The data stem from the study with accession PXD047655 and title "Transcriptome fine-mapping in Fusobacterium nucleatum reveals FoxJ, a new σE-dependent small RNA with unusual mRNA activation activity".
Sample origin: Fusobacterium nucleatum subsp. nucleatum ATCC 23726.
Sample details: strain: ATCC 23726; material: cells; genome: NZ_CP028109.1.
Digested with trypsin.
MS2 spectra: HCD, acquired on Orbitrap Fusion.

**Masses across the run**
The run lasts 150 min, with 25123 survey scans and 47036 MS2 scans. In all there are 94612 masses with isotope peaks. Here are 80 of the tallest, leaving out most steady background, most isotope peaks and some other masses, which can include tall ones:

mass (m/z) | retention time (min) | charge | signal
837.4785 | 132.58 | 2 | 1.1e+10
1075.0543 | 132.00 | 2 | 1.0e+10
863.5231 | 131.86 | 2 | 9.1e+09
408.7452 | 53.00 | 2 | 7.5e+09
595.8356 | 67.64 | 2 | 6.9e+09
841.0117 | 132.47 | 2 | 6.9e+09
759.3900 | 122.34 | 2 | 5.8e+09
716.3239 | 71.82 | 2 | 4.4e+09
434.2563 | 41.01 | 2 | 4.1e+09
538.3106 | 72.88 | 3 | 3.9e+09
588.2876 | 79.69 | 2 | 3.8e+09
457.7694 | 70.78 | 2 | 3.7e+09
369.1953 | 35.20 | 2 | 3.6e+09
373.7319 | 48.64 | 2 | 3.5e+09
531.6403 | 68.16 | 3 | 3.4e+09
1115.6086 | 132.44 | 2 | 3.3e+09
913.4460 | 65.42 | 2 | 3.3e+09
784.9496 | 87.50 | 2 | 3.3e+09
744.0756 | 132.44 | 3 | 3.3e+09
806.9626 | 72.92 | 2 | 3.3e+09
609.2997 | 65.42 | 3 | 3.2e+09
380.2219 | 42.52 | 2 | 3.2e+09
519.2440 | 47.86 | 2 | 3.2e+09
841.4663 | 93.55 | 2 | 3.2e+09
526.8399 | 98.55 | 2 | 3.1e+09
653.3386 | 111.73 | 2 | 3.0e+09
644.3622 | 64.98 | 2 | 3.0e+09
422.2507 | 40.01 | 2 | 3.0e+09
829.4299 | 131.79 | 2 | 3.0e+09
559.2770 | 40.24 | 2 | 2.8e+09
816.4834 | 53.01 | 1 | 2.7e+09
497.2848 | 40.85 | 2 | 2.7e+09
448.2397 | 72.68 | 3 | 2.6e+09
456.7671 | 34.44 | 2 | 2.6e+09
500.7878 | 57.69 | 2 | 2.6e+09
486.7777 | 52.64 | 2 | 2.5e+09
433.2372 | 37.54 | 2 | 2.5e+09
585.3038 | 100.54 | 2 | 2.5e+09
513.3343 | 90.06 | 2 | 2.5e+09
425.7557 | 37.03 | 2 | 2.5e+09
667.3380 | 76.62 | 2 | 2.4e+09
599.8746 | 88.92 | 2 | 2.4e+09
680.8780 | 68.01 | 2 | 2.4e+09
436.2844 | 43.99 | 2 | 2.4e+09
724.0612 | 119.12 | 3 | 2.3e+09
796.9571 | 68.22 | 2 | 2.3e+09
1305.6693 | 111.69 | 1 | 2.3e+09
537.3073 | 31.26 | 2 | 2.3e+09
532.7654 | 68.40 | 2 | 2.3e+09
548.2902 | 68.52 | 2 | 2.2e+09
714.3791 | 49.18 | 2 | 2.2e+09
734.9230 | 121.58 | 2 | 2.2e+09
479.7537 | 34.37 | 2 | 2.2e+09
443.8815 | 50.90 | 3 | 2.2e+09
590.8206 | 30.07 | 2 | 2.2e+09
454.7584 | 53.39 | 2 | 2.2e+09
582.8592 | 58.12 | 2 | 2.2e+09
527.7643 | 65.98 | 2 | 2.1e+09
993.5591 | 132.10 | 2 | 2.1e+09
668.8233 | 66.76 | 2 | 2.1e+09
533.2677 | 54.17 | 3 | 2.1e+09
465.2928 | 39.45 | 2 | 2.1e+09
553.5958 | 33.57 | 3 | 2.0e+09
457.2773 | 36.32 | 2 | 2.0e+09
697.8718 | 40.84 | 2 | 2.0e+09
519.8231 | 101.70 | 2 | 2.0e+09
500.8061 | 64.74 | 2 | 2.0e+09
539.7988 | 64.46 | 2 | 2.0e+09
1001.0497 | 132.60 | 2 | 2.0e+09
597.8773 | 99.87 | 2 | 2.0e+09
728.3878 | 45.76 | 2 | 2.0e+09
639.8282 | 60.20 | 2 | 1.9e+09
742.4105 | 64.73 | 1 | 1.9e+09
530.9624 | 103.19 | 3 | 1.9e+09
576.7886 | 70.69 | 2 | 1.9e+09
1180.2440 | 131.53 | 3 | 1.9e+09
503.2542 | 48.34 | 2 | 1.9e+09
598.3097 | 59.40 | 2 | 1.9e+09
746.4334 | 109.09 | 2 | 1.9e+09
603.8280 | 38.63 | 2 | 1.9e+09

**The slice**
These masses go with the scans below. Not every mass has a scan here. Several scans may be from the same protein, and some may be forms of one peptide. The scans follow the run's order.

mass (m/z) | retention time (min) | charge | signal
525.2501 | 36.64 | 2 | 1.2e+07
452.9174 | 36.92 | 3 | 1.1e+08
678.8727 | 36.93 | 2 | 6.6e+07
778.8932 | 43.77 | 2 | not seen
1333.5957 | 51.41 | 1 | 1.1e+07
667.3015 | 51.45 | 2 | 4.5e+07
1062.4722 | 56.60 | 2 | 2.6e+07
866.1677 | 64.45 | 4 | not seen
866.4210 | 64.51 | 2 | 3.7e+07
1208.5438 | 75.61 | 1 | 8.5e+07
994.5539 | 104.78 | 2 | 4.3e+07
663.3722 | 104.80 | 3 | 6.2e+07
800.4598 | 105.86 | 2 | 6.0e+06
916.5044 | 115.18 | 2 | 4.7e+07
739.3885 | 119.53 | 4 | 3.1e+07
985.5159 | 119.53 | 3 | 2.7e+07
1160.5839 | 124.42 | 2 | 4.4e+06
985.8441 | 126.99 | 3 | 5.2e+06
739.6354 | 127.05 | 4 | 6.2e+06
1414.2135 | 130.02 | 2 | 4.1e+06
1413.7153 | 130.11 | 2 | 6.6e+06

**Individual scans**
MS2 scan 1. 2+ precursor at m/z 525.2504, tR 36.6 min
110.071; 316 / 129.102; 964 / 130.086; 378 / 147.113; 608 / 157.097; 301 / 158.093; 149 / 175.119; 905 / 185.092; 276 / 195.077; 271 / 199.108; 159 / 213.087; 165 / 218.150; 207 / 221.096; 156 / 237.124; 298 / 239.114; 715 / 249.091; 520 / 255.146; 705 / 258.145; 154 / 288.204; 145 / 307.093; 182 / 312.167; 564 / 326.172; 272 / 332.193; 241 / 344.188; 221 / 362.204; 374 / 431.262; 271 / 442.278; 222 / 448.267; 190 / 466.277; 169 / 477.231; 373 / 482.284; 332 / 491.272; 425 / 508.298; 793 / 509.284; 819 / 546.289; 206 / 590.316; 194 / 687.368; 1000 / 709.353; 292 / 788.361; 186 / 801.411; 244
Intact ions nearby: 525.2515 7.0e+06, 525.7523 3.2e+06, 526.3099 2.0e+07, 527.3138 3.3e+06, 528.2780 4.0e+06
Proposed sequence: M[Oxidation]TNPLDSQK
Estimated confidence: 99%
Fragment matches: y(1)-H2O = 129.102 | y(1)-NH3 = 130.086 | y(1) = 147.113 | b(2)-CH4SO = 185.092 | a(2) = 221.096 | b(2) = 249.091 | y(2)-NH3 = 258.145 | PLD internal = 326.172 | y(6) 2+ = 344.188 | y(3) = 362.204 | y(4) = 477.231 | y(5) = 590.316 | y(6) = 687.368 | y(7) = 801.411

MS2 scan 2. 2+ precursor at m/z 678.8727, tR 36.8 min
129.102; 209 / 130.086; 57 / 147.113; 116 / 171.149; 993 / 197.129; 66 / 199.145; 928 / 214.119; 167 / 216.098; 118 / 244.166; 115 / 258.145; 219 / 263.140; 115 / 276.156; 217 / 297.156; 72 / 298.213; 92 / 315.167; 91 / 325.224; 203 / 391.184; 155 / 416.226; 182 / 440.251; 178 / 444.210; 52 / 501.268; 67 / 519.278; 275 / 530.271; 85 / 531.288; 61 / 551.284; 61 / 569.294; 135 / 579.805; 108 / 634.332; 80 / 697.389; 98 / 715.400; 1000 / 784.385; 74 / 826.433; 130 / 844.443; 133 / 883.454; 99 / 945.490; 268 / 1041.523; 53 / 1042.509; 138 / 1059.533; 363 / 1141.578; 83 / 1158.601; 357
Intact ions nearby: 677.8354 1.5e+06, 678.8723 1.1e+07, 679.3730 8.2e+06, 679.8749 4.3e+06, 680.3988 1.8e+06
Proposed sequence: VVVNTEPVKDEK
Estimated confidence: 99%
Fragment matches: y(1)-H2O = 129.102 | y(1)-NH3 = 130.086 | y(1) = 147.113 | a(2) = 171.149 | PV internal = 197.129 | b(2) = 199.145 | VN internal = 214.119 | NT internal = 216.098 | y(2)-H2O = 258.145 | y(2) = 276.156 | VNT-H2O internal = 297.156 | b(3) = 298.213 | VNT internal = 315.167 | PVK internal = 325.224 | y(3) = 391.184 | PVKD internal = 440.251 | VNTE internal = 444.210 | y(4)-H2O = 501.268 | y(4) = 519.278 | y(9) 2+ = 530.271 | PVKDE internal = 569.294 | y(10) 2+ = 579.805 | y(6)-H2O = 697.389 | y(6) = 715.400 | y(7)-H2O = 826.433 | y(7) = 844.443 | y(8) = 945.490 | y(9)-H2O = 1041.523 | y(9)-NH3 = 1042.509 | y(9) = 1059.533 | y(10)-NH3 = 1141.578 | y(10) = 1158.601

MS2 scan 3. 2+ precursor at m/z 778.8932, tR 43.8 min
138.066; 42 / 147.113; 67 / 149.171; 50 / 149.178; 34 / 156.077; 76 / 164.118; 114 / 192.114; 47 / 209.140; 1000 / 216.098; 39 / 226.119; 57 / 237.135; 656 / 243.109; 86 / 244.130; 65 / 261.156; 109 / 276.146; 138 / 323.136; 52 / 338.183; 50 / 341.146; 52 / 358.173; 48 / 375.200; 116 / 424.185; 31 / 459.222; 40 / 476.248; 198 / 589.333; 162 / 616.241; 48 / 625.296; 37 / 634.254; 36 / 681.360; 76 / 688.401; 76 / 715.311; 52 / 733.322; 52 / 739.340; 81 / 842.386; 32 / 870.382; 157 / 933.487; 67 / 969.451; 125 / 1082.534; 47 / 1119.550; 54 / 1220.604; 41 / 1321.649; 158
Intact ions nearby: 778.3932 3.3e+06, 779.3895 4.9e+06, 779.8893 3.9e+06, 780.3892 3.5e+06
Proposed sequence: none found

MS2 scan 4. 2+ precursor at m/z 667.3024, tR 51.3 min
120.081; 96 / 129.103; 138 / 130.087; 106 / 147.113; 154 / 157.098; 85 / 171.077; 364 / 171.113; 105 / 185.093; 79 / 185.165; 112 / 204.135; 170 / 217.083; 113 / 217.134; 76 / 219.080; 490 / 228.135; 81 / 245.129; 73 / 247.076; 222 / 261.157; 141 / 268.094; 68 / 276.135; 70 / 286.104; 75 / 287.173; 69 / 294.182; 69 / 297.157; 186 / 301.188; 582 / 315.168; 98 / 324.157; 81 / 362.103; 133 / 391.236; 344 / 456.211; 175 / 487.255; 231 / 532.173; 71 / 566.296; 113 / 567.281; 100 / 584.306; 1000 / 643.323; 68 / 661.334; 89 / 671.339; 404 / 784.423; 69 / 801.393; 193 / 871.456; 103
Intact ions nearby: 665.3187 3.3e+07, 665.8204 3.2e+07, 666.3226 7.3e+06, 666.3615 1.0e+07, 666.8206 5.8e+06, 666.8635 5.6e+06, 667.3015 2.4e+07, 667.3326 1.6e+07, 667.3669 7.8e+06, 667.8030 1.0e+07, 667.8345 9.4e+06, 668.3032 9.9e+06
Proposed sequence: DMDTSISPPENK
Estimated confidence: 99%
Fragment matches: y(1)-H2O = 129.103 | y(1)-NH3 = 130.087 | y(1) = 147.113 | SP-CO internal = 157.098 | SP internal = 185.093 | DT internal = 217.083 | a(2) = 219.080 | b(2) = 247.076 | y(2) = 261.157 | PPE internal = 324.157 | b(3) = 362.103 | y(4) = 487.255 | b(5)-H2O = 532.173 | y(5)-H2O = 566.296 | y(5)-NH3 = 567.281 | y(5) = 584.306 | y(6) = 671.339 | y(7) = 784.423 | y(8) = 871.456

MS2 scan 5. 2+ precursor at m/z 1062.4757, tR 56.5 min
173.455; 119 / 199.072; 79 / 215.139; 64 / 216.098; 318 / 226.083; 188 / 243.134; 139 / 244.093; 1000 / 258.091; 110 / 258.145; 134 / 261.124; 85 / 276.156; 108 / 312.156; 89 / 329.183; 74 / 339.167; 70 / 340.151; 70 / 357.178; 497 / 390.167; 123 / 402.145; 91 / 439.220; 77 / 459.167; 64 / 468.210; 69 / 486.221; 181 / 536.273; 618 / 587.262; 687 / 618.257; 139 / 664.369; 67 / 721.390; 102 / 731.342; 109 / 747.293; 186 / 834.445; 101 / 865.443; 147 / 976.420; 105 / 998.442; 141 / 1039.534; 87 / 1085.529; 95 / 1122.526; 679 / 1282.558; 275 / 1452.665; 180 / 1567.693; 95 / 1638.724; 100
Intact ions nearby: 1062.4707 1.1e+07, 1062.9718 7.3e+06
Proposed sequence: NEIEADGLC[Carbamidomethyl]PC[Carbamidomethyl]GSGKPYEK
Estimated confidence: 99%
Fragment matches: EI-CO internal = 215.139 | a(2) = 216.098 | b(2)-H2O = 226.083 | EI internal = 243.134 | b(2) = 244.093 | C[Carbamidomethyl]P internal = 258.091 | y(2)-H2O = 258.145 | PY internal = 261.124 | y(2) = 276.156 | a(3) = 329.183 | b(3)-H2O = 339.167 | b(3)-NH3 = 340.151 | b(3) = 357.178 | PYE internal = 390.167 | PC[Carbamidomethyl]GS internal = 402.145 | y(3) = 439.220 | PC[Carbamidomethyl]GSG internal = 459.167 | b(4)-H2O = 468.210 | b(4) = 486.221 | y(4) = 536.273 | PC[Carbamidomethyl]GSGK internal = 587.262 | y(5) = 664.369 | y(6) = 721.390 | y(8) = 865.443 | y(10) = 1122.526 | y(11) = 1282.558 | y(13) = 1452.665 | y(14) = 1567.693 | y(15) = 1638.724

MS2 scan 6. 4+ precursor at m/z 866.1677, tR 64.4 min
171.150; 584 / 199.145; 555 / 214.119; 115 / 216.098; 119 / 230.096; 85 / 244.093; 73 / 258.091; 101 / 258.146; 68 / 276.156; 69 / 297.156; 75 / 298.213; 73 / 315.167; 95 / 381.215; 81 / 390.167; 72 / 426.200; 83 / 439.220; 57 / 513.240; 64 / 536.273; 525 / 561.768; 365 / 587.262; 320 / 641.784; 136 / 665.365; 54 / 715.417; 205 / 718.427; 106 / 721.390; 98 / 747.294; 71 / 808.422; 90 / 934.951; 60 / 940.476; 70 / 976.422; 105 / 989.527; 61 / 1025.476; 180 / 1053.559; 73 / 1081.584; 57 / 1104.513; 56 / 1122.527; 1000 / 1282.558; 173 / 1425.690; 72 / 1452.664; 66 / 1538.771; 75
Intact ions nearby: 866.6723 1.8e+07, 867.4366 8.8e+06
Compared with scan 5, this peptide measures about 1337.70 Da heavier. The peaks in common include scan 5's y(2), y(3), y(4), y(6), y(10), y(11) and y(13).
Proposed sequence: VVVNTEPVKDEKNEIEADGLC[Carbamidomethyl]PC[Carbamidomethyl]GSGKPYEK
Estimated confidence: 90%
Fragment matches: a(2) = 171.150 | b(2) = 199.145 | VN internal = 214.119 | NT internal = 216.098 | C[Carbamidomethyl]P-CO internal = 230.096 | NE internal = 244.093 | C[Carbamidomethyl]P internal = 258.091 | y(2)-H2O = 258.146 | y(2) = 276.156 | VNT-H2O internal = 297.156 | b(3) = 298.213 | VNT internal = 315.167 | PYE internal = 390.167 | y(3) = 439.220 | y(9) 2+ = 513.240 | y(4) = 536.273 | y(10) 2+ = 561.768 | PC[Carbamidomethyl]GSGK internal = 587.262 | y(11) 2+ = 641.784 | y(6) = 721.390 | y(7) = 808.422 | y(9) = 1025.476 | b(10) = 1081.584 | y(10)-H2O = 1104.513 | y(10) = 1122.527 | y(11) = 1282.558 | y(13) = 1452.664

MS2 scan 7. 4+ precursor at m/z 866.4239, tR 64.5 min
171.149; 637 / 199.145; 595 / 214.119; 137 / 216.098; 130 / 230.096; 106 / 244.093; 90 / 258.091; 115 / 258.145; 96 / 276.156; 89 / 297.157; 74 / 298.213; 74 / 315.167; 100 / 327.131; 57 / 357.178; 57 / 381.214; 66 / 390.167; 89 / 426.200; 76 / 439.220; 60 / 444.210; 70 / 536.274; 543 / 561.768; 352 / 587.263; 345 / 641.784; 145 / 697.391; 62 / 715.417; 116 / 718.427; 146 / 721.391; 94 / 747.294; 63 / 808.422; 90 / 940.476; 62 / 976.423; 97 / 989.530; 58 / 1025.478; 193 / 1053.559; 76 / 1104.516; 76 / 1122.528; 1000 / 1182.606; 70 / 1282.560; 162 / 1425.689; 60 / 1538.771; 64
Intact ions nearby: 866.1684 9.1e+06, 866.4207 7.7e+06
Proposed sequence: VVVNTEPVKDEKNEIEADGLC[Carbamidomethyl]PC[Carbamidomethyl]GSGKPYEK picked at isotope +1
Estimated confidence: 85%
Not ruled out: anything else [15%]
Fragment matches: a(2) = 171.149 | b(2) = 199.145 | VN internal = 214.119 | NT internal = 216.098 | C[Carbamidomethyl]P-CO internal = 230.096 | NE internal = 244.093 | C[Carbamidomethyl]P internal = 258.091 | y(2)-H2O = 258.145 | y(2) = 276.156 | VNT-H2O internal = 297.157 | b(3) = 298.213 | VNT internal = 315.167 | NEI internal = 357.178 | PYE internal = 390.167 | y(3) = 439.220 | VNTE internal = 444.210 | y(4) = 536.274 | y(10) 2+ = 561.768 | PC[Carbamidomethyl]GSGK internal = 587.263 | y(11) 2+ = 641.784 | PVKDEK internal = 697.391 | y(6) = 721.391 | y(7) = 808.422 | y(9) = 1025.478 | y(10)-H2O = 1104.516 | y(10) = 1122.528 | y(11) = 1282.560

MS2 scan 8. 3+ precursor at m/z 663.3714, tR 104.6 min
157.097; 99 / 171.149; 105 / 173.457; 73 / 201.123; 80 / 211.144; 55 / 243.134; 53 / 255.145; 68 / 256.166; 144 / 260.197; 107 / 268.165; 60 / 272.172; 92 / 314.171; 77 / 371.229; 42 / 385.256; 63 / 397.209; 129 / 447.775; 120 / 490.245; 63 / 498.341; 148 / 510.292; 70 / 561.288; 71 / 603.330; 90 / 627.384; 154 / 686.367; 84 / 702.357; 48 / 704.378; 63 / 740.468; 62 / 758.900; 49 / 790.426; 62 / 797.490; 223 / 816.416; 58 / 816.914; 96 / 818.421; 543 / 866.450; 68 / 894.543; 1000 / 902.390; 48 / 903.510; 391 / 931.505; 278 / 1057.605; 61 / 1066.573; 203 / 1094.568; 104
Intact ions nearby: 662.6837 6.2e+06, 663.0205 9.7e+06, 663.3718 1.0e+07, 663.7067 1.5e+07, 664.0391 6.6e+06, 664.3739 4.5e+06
Proposed sequence: RTMTLTNLYPGIEILPR
Estimated confidence: 99%
Fragment matches: LP internal = 211.144 | IE internal = 243.134 | y(2)-NH3 = 255.145 | PGI internal = 268.165 | y(2) = 272.172 | y(3) = 385.256 | PGIE internal = 397.209 | y(8) 2+ = 447.775 | b(4) = 490.245 | y(4) = 498.341 | PGIEI internal = 510.292 | b(5) = 603.330 | y(5) = 627.384 | b(6)-H2O = 686.367 | b(6) = 704.378 | y(6) = 740.468 | a(7) = 790.426 | y(7) = 797.490 | b(7) = 818.421 | y(8) = 894.543 | a(8) = 903.510 | b(8) = 931.505 | y(9) = 1057.605 | a(9) = 1066.573 | b(9) = 1094.568

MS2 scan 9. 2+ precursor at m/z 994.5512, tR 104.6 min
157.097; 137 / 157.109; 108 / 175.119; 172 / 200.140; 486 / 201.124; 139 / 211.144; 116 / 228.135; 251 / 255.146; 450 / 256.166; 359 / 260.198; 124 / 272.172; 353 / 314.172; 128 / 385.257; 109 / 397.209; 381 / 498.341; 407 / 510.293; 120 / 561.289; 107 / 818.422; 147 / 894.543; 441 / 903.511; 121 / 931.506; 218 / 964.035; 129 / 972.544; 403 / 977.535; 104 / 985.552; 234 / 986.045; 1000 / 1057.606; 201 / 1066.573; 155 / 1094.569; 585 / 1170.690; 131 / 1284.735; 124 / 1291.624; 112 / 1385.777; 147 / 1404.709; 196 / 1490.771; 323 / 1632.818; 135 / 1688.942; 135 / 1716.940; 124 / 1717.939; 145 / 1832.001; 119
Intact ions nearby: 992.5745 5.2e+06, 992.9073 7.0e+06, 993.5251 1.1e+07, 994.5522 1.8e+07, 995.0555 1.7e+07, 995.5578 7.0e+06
Same neutral mass as scan 8, at another charge and at about the same time. Shared peaks include that scan's b(7), b(8), b(9), y(2), y(3), y(4), y(8) and y(9).
Proposed sequence: RTMTLTNLYPGIEILPR
Estimated confidence: 99%
Fragment matches: y(1)-H2O = 157.109 | y(1) = 175.119 | NL-CO internal = 200.140 | LP internal = 211.144 | NL internal = 228.135 | y(2)-NH3 = 255.146 | y(2) = 272.172 | y(3) = 385.257 | PGIE internal = 397.209 | y(4) = 498.341 | PGIEI internal = 510.293 | b(7) = 818.422 | y(8) = 894.543 | a(8) = 903.511 | b(8) = 931.506 | p-H2O 2+ = 985.552 | p-NH3 2+ = 986.045 | y(9) = 1057.606 | a(9) = 1066.573 | b(9) = 1094.569 | y(10) = 1170.690 | y(11) = 1284.735 | y(12) = 1385.777 | b(13) = 1490.771 | a(15) = 1688.942 | b(15) = 1716.940 | b(15) iso1 = 1717.939 | y(16) = 1832.001

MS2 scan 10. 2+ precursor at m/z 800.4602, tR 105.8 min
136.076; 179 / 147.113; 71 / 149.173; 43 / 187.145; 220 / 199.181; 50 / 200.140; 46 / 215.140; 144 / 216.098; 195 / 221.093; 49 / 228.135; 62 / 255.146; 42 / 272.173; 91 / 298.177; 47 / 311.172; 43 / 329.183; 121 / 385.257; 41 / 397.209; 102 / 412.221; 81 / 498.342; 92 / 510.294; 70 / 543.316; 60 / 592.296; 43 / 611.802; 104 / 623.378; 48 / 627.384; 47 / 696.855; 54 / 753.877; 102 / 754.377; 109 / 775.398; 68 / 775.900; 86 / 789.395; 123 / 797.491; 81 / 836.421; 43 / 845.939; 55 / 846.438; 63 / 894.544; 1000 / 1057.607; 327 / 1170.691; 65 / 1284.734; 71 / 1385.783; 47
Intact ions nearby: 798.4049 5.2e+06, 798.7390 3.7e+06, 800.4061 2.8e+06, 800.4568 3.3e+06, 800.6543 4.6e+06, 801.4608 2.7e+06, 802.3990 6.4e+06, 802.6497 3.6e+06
Compared with scan 9, this peptide measures about 388.18 Da lighter. Recurring here: that scan's y(2), y(3), y(4), y(8), y(9), y(10), y(11) and y(12). Shifted by that mass: scan 9's b(8) to 543.316 (b(5) here).
Proposed sequence: TLTNLYPGIEILPR
Estimated confidence: 99%
Fragment matches: Imm-Y = 136.076 | a(2) = 187.145 | NL-CO internal = 200.140 | b(2) = 215.140 | TN internal = 216.098 | NL internal = 228.135 | y(2)-NH3 = 255.146 | y(2) = 272.173 | b(3)-H2O = 298.177 | LTN-H2O internal = 311.172 | LTN internal = 329.183 | y(3) = 385.257 | PGIE internal = 397.209 | b(4)-H2O = 412.221 | y(4) = 498.342 | PGIEI internal = 510.294 | b(5) = 543.316 | PGIEIL internal = 623.378 | y(5) = 627.384 | y(7) = 797.491 | y(8) = 894.544 | y(9) = 1057.607 | y(10) = 1170.691 | y(11) = 1284.734 | y(12) = 1385.783

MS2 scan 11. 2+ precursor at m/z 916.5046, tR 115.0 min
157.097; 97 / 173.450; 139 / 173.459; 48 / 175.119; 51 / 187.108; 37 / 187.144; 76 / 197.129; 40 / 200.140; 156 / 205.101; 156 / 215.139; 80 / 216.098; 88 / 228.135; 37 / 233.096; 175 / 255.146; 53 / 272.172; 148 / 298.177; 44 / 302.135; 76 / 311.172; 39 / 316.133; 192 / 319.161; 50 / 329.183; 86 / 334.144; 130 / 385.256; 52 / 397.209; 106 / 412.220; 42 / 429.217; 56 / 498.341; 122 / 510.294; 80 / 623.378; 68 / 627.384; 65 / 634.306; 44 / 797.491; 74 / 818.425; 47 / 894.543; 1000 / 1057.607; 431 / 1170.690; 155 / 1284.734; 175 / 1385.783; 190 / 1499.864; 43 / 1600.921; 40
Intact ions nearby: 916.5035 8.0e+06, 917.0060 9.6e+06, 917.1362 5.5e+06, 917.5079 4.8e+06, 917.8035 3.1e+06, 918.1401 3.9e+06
Against scan 9, the neutral mass is about 156.09 Da lighter. The peaks in common include that scan's y(2), y(3), y(4), y(8), y(9), y(10), y(11) and y(12).
Proposed sequence: TMTLTNLYPGIEILPR
Estimated confidence: 99%
Fragment matches: y(1) = 175.119 | TL-CO internal = 187.144 | TL-H2O internal = 197.129 | NL-CO internal = 200.140 | a(2) = 205.101 | TL internal = 215.139 | TN internal = 216.098 | NL internal = 228.135 | b(2) = 233.096 | y(2)-NH3 = 255.146 | y(2) = 272.172 | LTN-H2O internal = 311.172 | b(3)-H2O = 316.133 | LTN internal = 329.183 | b(3) = 334.144 | y(3) = 385.256 | PGIE internal = 397.209 | b(4)-H2O = 429.217 | y(4) = 498.341 | PGIEI internal = 510.294 | PGIEIL internal = 623.378 | y(5) = 627.384 | y(7) = 797.491 | y(8) = 894.543 | y(9) = 1057.607 | y(10) = 1170.690 | y(11) = 1284.734 | y(12) = 1385.783

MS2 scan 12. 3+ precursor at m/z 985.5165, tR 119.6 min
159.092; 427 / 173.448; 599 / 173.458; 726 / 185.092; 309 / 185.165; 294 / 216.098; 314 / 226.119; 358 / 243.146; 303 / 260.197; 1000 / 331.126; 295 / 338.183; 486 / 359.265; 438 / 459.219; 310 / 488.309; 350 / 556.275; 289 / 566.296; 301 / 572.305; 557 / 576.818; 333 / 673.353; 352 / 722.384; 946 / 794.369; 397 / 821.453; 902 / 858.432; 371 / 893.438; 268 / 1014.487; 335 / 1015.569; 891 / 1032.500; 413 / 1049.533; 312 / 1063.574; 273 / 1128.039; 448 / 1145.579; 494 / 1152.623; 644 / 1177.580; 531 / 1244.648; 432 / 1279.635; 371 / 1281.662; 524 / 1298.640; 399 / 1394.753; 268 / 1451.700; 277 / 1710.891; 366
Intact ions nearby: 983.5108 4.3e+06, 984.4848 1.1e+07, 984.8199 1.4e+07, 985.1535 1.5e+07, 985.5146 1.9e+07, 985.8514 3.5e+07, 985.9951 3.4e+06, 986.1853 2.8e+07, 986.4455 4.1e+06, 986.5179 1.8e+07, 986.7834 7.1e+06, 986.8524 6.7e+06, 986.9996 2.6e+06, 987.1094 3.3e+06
Proposed sequence: KNSEITNASSIVNTTLEHGEEVLEVIK
Estimated confidence: 99%
Fragment matches: TN internal = 216.098 | b(2)-NH3 = 226.119 | b(2) = 243.146 | y(2) = 260.197 | NSE internal = 331.126 | y(3) = 359.265 | b(4) = 459.219 | y(4) = 488.309 | b(5) = 572.305 | y(10) 2+ = 576.818 | b(6) = 673.353 | b(8) = 858.432 | b(17)-NH3 2+ = 893.438 | b(10)-H2O = 1014.487 | y(9) = 1015.569 | b(10) = 1032.500 | b(21) 2+ = 1128.039 | b(11) = 1145.579 | y(10) = 1152.623 | b(22) 2+ = 1177.580 | b(12) = 1244.648 | y(11) = 1281.662 | b(24) 2+ = 1298.640 | y(12) = 1394.753 | y(15) = 1710.891
Further peaks fit a co-eluting peptide: EMAEQLTGKPDPVEFTDEIVGVVEYR (3+), giving y(2) = 338.183 | y(4) = 566.296 | y(6) = 722.384 | y(7) = 821.453 | y(9) = 1063.574

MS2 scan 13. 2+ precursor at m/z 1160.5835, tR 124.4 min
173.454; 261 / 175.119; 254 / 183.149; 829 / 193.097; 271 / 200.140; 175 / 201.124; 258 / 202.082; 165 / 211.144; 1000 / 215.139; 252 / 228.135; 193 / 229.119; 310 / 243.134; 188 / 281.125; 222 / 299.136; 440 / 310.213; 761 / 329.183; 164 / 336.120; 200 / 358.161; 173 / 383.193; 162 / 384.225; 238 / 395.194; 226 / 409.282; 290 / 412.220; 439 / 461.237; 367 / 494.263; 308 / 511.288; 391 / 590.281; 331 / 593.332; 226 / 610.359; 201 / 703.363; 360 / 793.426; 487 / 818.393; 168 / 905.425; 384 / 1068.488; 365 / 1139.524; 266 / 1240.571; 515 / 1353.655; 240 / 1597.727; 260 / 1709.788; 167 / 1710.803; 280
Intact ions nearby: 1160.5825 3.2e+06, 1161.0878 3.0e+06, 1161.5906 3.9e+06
Proposed sequence: NSPIVVLDEITAYSDIENEAK
Estimated confidence: 99%
Fragment matches: PI-CO internal = 183.149 | y(2)-H2O = 200.140 | y(2)-NH3 = 201.124 | b(2) = 202.082 | PI internal = 211.144 | IT internal = 215.139 | LD internal = 229.119 | EI internal = 243.134 | b(3)-H2O = 281.125 | b(3) = 299.136 | PIV internal = 310.213 | y(3)-H2O = 329.183 | LDE internal = 358.161 | a(4) = 384.225 | b(4)-NH3 = 395.194 | PIVV internal = 409.282 | b(4) = 412.220 | y(4) = 461.237 | b(5)-NH3 = 494.263 | b(5) = 511.288 | y(5) = 590.281 | b(6)-NH3 = 593.332 | b(6) = 610.359 | y(6) = 703.363 | y(7) = 818.393 | y(8) = 905.425 | y(9) = 1068.488 | y(10) = 1139.524 | y(11) = 1240.571 | y(12) = 1353.655 | y(14) = 1597.727 | y(15) = 1710.803

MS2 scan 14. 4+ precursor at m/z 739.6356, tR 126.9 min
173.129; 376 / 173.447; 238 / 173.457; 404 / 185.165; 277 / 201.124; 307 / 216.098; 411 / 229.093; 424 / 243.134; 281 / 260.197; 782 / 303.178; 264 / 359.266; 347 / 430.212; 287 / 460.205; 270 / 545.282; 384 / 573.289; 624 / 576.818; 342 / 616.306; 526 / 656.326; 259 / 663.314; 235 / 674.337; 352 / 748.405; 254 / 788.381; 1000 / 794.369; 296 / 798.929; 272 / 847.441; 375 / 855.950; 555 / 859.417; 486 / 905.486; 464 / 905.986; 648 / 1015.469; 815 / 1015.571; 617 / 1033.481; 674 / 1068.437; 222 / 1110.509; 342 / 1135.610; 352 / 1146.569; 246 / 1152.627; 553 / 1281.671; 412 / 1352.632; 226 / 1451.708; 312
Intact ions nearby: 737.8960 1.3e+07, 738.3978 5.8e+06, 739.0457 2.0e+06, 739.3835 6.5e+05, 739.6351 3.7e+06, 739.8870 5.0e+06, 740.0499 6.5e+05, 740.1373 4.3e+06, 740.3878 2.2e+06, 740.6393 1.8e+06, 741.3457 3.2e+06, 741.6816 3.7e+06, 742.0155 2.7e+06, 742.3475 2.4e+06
Relative to scan 12, this peptide measures about 0.99 Da heavier. Shared peaks include that scan's y(2), y(3), y(9), y(10), y(10) 2+ and y(11). Moved by the same mass: scan 12's b(4) to 460.205, b(5) to 573.289, b(6) to 674.337, b(8) to 859.417, b(10) to 1033.481.
Proposed sequence: KN[Deamidated]SEITNASSIVNTTLEHGEEVLEVIK
Estimated confidence: 95%
Fragment matches: SI-CO internal = 173.129 | SI internal = 201.124 | TN internal = 216.098 | EI internal = 243.134 | y(2) = 260.197 | y(3) = 359.266 | b(8) 2+ = 430.212 | b(4) = 460.205 | b(5) = 573.289 | y(10) 2+ = 576.818 | b(6)-H2O = 656.326 | b(6) = 674.337 | y(13) 2+ = 748.405 | b(7) = 788.381 | y(14) 2+ = 798.929 | y(15)-NH3 2+ = 847.441 | y(15) 2+ = 855.950 | b(8) = 859.417 | y(16) 2+ = 905.486 | y(16) 2+ iso1 = 905.986 | b(10)-H2O = 1015.469 | y(9) = 1015.571 | b(10) = 1033.481 | y(10)-NH3 = 1135.610 | b(11) = 1146.569 | y(10) = 1152.627 | y(11) = 1281.671

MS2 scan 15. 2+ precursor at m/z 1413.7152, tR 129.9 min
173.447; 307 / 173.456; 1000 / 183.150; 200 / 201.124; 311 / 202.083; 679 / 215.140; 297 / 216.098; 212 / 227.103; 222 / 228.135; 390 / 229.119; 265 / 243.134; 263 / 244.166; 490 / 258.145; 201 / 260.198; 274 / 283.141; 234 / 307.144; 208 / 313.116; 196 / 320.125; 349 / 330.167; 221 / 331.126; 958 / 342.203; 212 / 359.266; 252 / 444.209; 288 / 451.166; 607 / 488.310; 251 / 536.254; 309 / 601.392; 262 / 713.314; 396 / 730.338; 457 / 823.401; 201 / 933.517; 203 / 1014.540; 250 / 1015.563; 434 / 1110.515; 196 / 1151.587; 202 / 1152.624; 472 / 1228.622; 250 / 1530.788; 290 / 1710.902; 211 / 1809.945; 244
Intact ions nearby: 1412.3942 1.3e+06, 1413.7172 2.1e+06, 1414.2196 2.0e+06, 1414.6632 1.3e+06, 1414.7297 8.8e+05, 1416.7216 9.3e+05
Relative to scan 12, the neutral mass is about 128.11 Da lighter. The peaks in common include that scan's y(2), y(3), y(4), y(9), y(10) and y(15).
Proposed sequence: NSEITNASSIVNTTLEHGEEVLEVIK
Estimated confidence: 90%
Fragment matches: SI internal = 201.124 | b(2) = 202.083 | IT internal = 215.140 | TN internal = 216.098 | EV internal = 229.119 | EI internal = 243.134 | y(2) = 260.198 | b(3)-H2O = 313.116 | SEI internal = 330.167 | b(3) = 331.126 | EVL internal = 342.203 | y(3) = 359.266 | b(4) = 444.209 | y(4) = 488.310 | y(5) = 601.392 | b(7)-NH3 = 713.314 | b(7) = 730.338 | y(9) = 1015.563 | y(10) = 1152.624 | y(15) = 1710.902

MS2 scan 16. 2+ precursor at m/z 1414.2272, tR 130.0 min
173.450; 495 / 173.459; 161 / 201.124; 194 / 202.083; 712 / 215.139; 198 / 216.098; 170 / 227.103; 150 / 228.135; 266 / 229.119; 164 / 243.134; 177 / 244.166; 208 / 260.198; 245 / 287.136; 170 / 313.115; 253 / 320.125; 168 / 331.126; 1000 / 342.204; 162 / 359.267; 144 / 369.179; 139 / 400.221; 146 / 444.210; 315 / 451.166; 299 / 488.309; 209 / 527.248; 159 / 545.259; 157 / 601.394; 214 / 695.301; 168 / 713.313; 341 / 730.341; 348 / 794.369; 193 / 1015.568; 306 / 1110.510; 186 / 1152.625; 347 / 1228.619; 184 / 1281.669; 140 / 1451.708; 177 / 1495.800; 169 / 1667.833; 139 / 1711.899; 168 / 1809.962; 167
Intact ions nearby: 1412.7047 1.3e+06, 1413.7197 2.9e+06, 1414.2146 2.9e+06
Proposed sequence: NSEITNASSIVNTTLEHGEEVLEVIK picked at isotope +1
Estimated confidence: 98%
Fragment matches: SI internal = 201.124 | b(2) = 202.083 | IT internal = 215.139 | TN internal = 216.098 | EV internal = 229.119 | EI internal = 243.134 | y(2) = 260.198 | TNA internal = 287.136 | b(3)-H2O = 313.115 | b(3) = 331.126 | EVL internal = 342.204 | y(3) = 359.267 | ITNA internal = 400.221 | b(4) = 444.210 | y(4) = 488.309 | b(5)-H2O = 527.248 | b(5) = 545.259 | y(5) = 601.394 | b(7)-NH3 = 713.313 | b(7) = 730.341 | y(9) = 1015.568 | y(10) = 1152.625 | y(11) = 1281.669 | y(13) = 1495.800 | y(16) = 1809.962

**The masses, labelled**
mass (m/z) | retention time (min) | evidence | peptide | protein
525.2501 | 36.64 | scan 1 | M[Oxidation]TNPLDSQK | Peptidase S8/S53 domain-containing protein (D5RB84)
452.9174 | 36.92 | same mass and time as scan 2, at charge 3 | VVVNTEPVKDEK | secA
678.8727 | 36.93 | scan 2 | VVVNTEPVKDEK | secA
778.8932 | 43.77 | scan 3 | not assigned | -
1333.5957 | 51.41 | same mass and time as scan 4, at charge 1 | DMDTSISPPENK | Peptidase S8/S53 domain-containing protein (D5RB84)
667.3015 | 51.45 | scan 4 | DMDTSISPPENK | Peptidase S8/S53 domain-containing protein (D5RB84)
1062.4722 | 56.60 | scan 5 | NEIEADGLC[Carbamidomethyl]PC[Carbamidomethyl]GSGKPYEK | secA
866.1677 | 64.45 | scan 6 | VVVNTEPVKDEKNEIEADGLC[Carbamidomethyl]PC[Carbamidomethyl]GSGKPYEK | secA
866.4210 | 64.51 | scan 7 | VVVNTEPVKDEKNEIEADGLC[Carbamidomethyl]PC[Carbamidomethyl]GSGKPYEK picked at isotope +1 | secA
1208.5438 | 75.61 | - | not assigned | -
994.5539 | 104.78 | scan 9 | RTMTLTNLYPGIEILPR | Peptidase S8/S53 domain-containing protein (D5RB84)
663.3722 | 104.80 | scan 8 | RTMTLTNLYPGIEILPR | Peptidase S8/S53 domain-containing protein (D5RB84)
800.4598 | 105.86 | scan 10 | TLTNLYPGIEILPR | Peptidase S8/S53 domain-containing protein (D5RB84)
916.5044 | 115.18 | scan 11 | TMTLTNLYPGIEILPR | Peptidase S8/S53 domain-containing protein (D5RB84)
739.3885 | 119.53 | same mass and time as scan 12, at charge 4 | KNSEITNASSIVNTTLEHGEEVLEVIK | Peptidase S8/S53 domain-containing protein (D5RB84)
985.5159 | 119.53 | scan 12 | KNSEITNASSIVNTTLEHGEEVLEVIK | Peptidase S8/S53 domain-containing protein (D5RB84)
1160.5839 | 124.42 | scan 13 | NSPIVVLDEITAYSDIENEAK | ABC transporter, ATP-binding protein (D5RAM2)
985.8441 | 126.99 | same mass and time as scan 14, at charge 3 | KN[Deamidated]SEITNASSIVNTTLEHGEEVLEVIK | Peptidase S8/S53 domain-containing protein (D5RB84)
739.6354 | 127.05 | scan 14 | KN[Deamidated]SEITNASSIVNTTLEHGEEVLEVIK | Peptidase S8/S53 domain-containing protein (D5RB84)
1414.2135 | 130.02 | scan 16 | NSEITNASSIVNTTLEHGEEVLEVIK picked at isotope +1 | Peptidase S8/S53 domain-containing protein (D5RB84)
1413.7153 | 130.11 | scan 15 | NSEITNASSIVNTTLEHGEEVLEVIK | Peptidase S8/S53 domain-containing protein (D5RB84)

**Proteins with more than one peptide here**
- Scans 1, 4, 8, 9, 10, 11, 12, 14, 15 and 16: 7 peptides of Peptidase S8/S53 domain-containing protein (HMPREF0397_0469, D5RB84). These scans cover residues 94-102 and 177-232 of its 700 residues.
- Scans 2, 5, 6 and 7: 3 peptides of Protein translocase subunit SecA (secA, Q8RI93). These scans cover residues 835-865 of its 869 residues.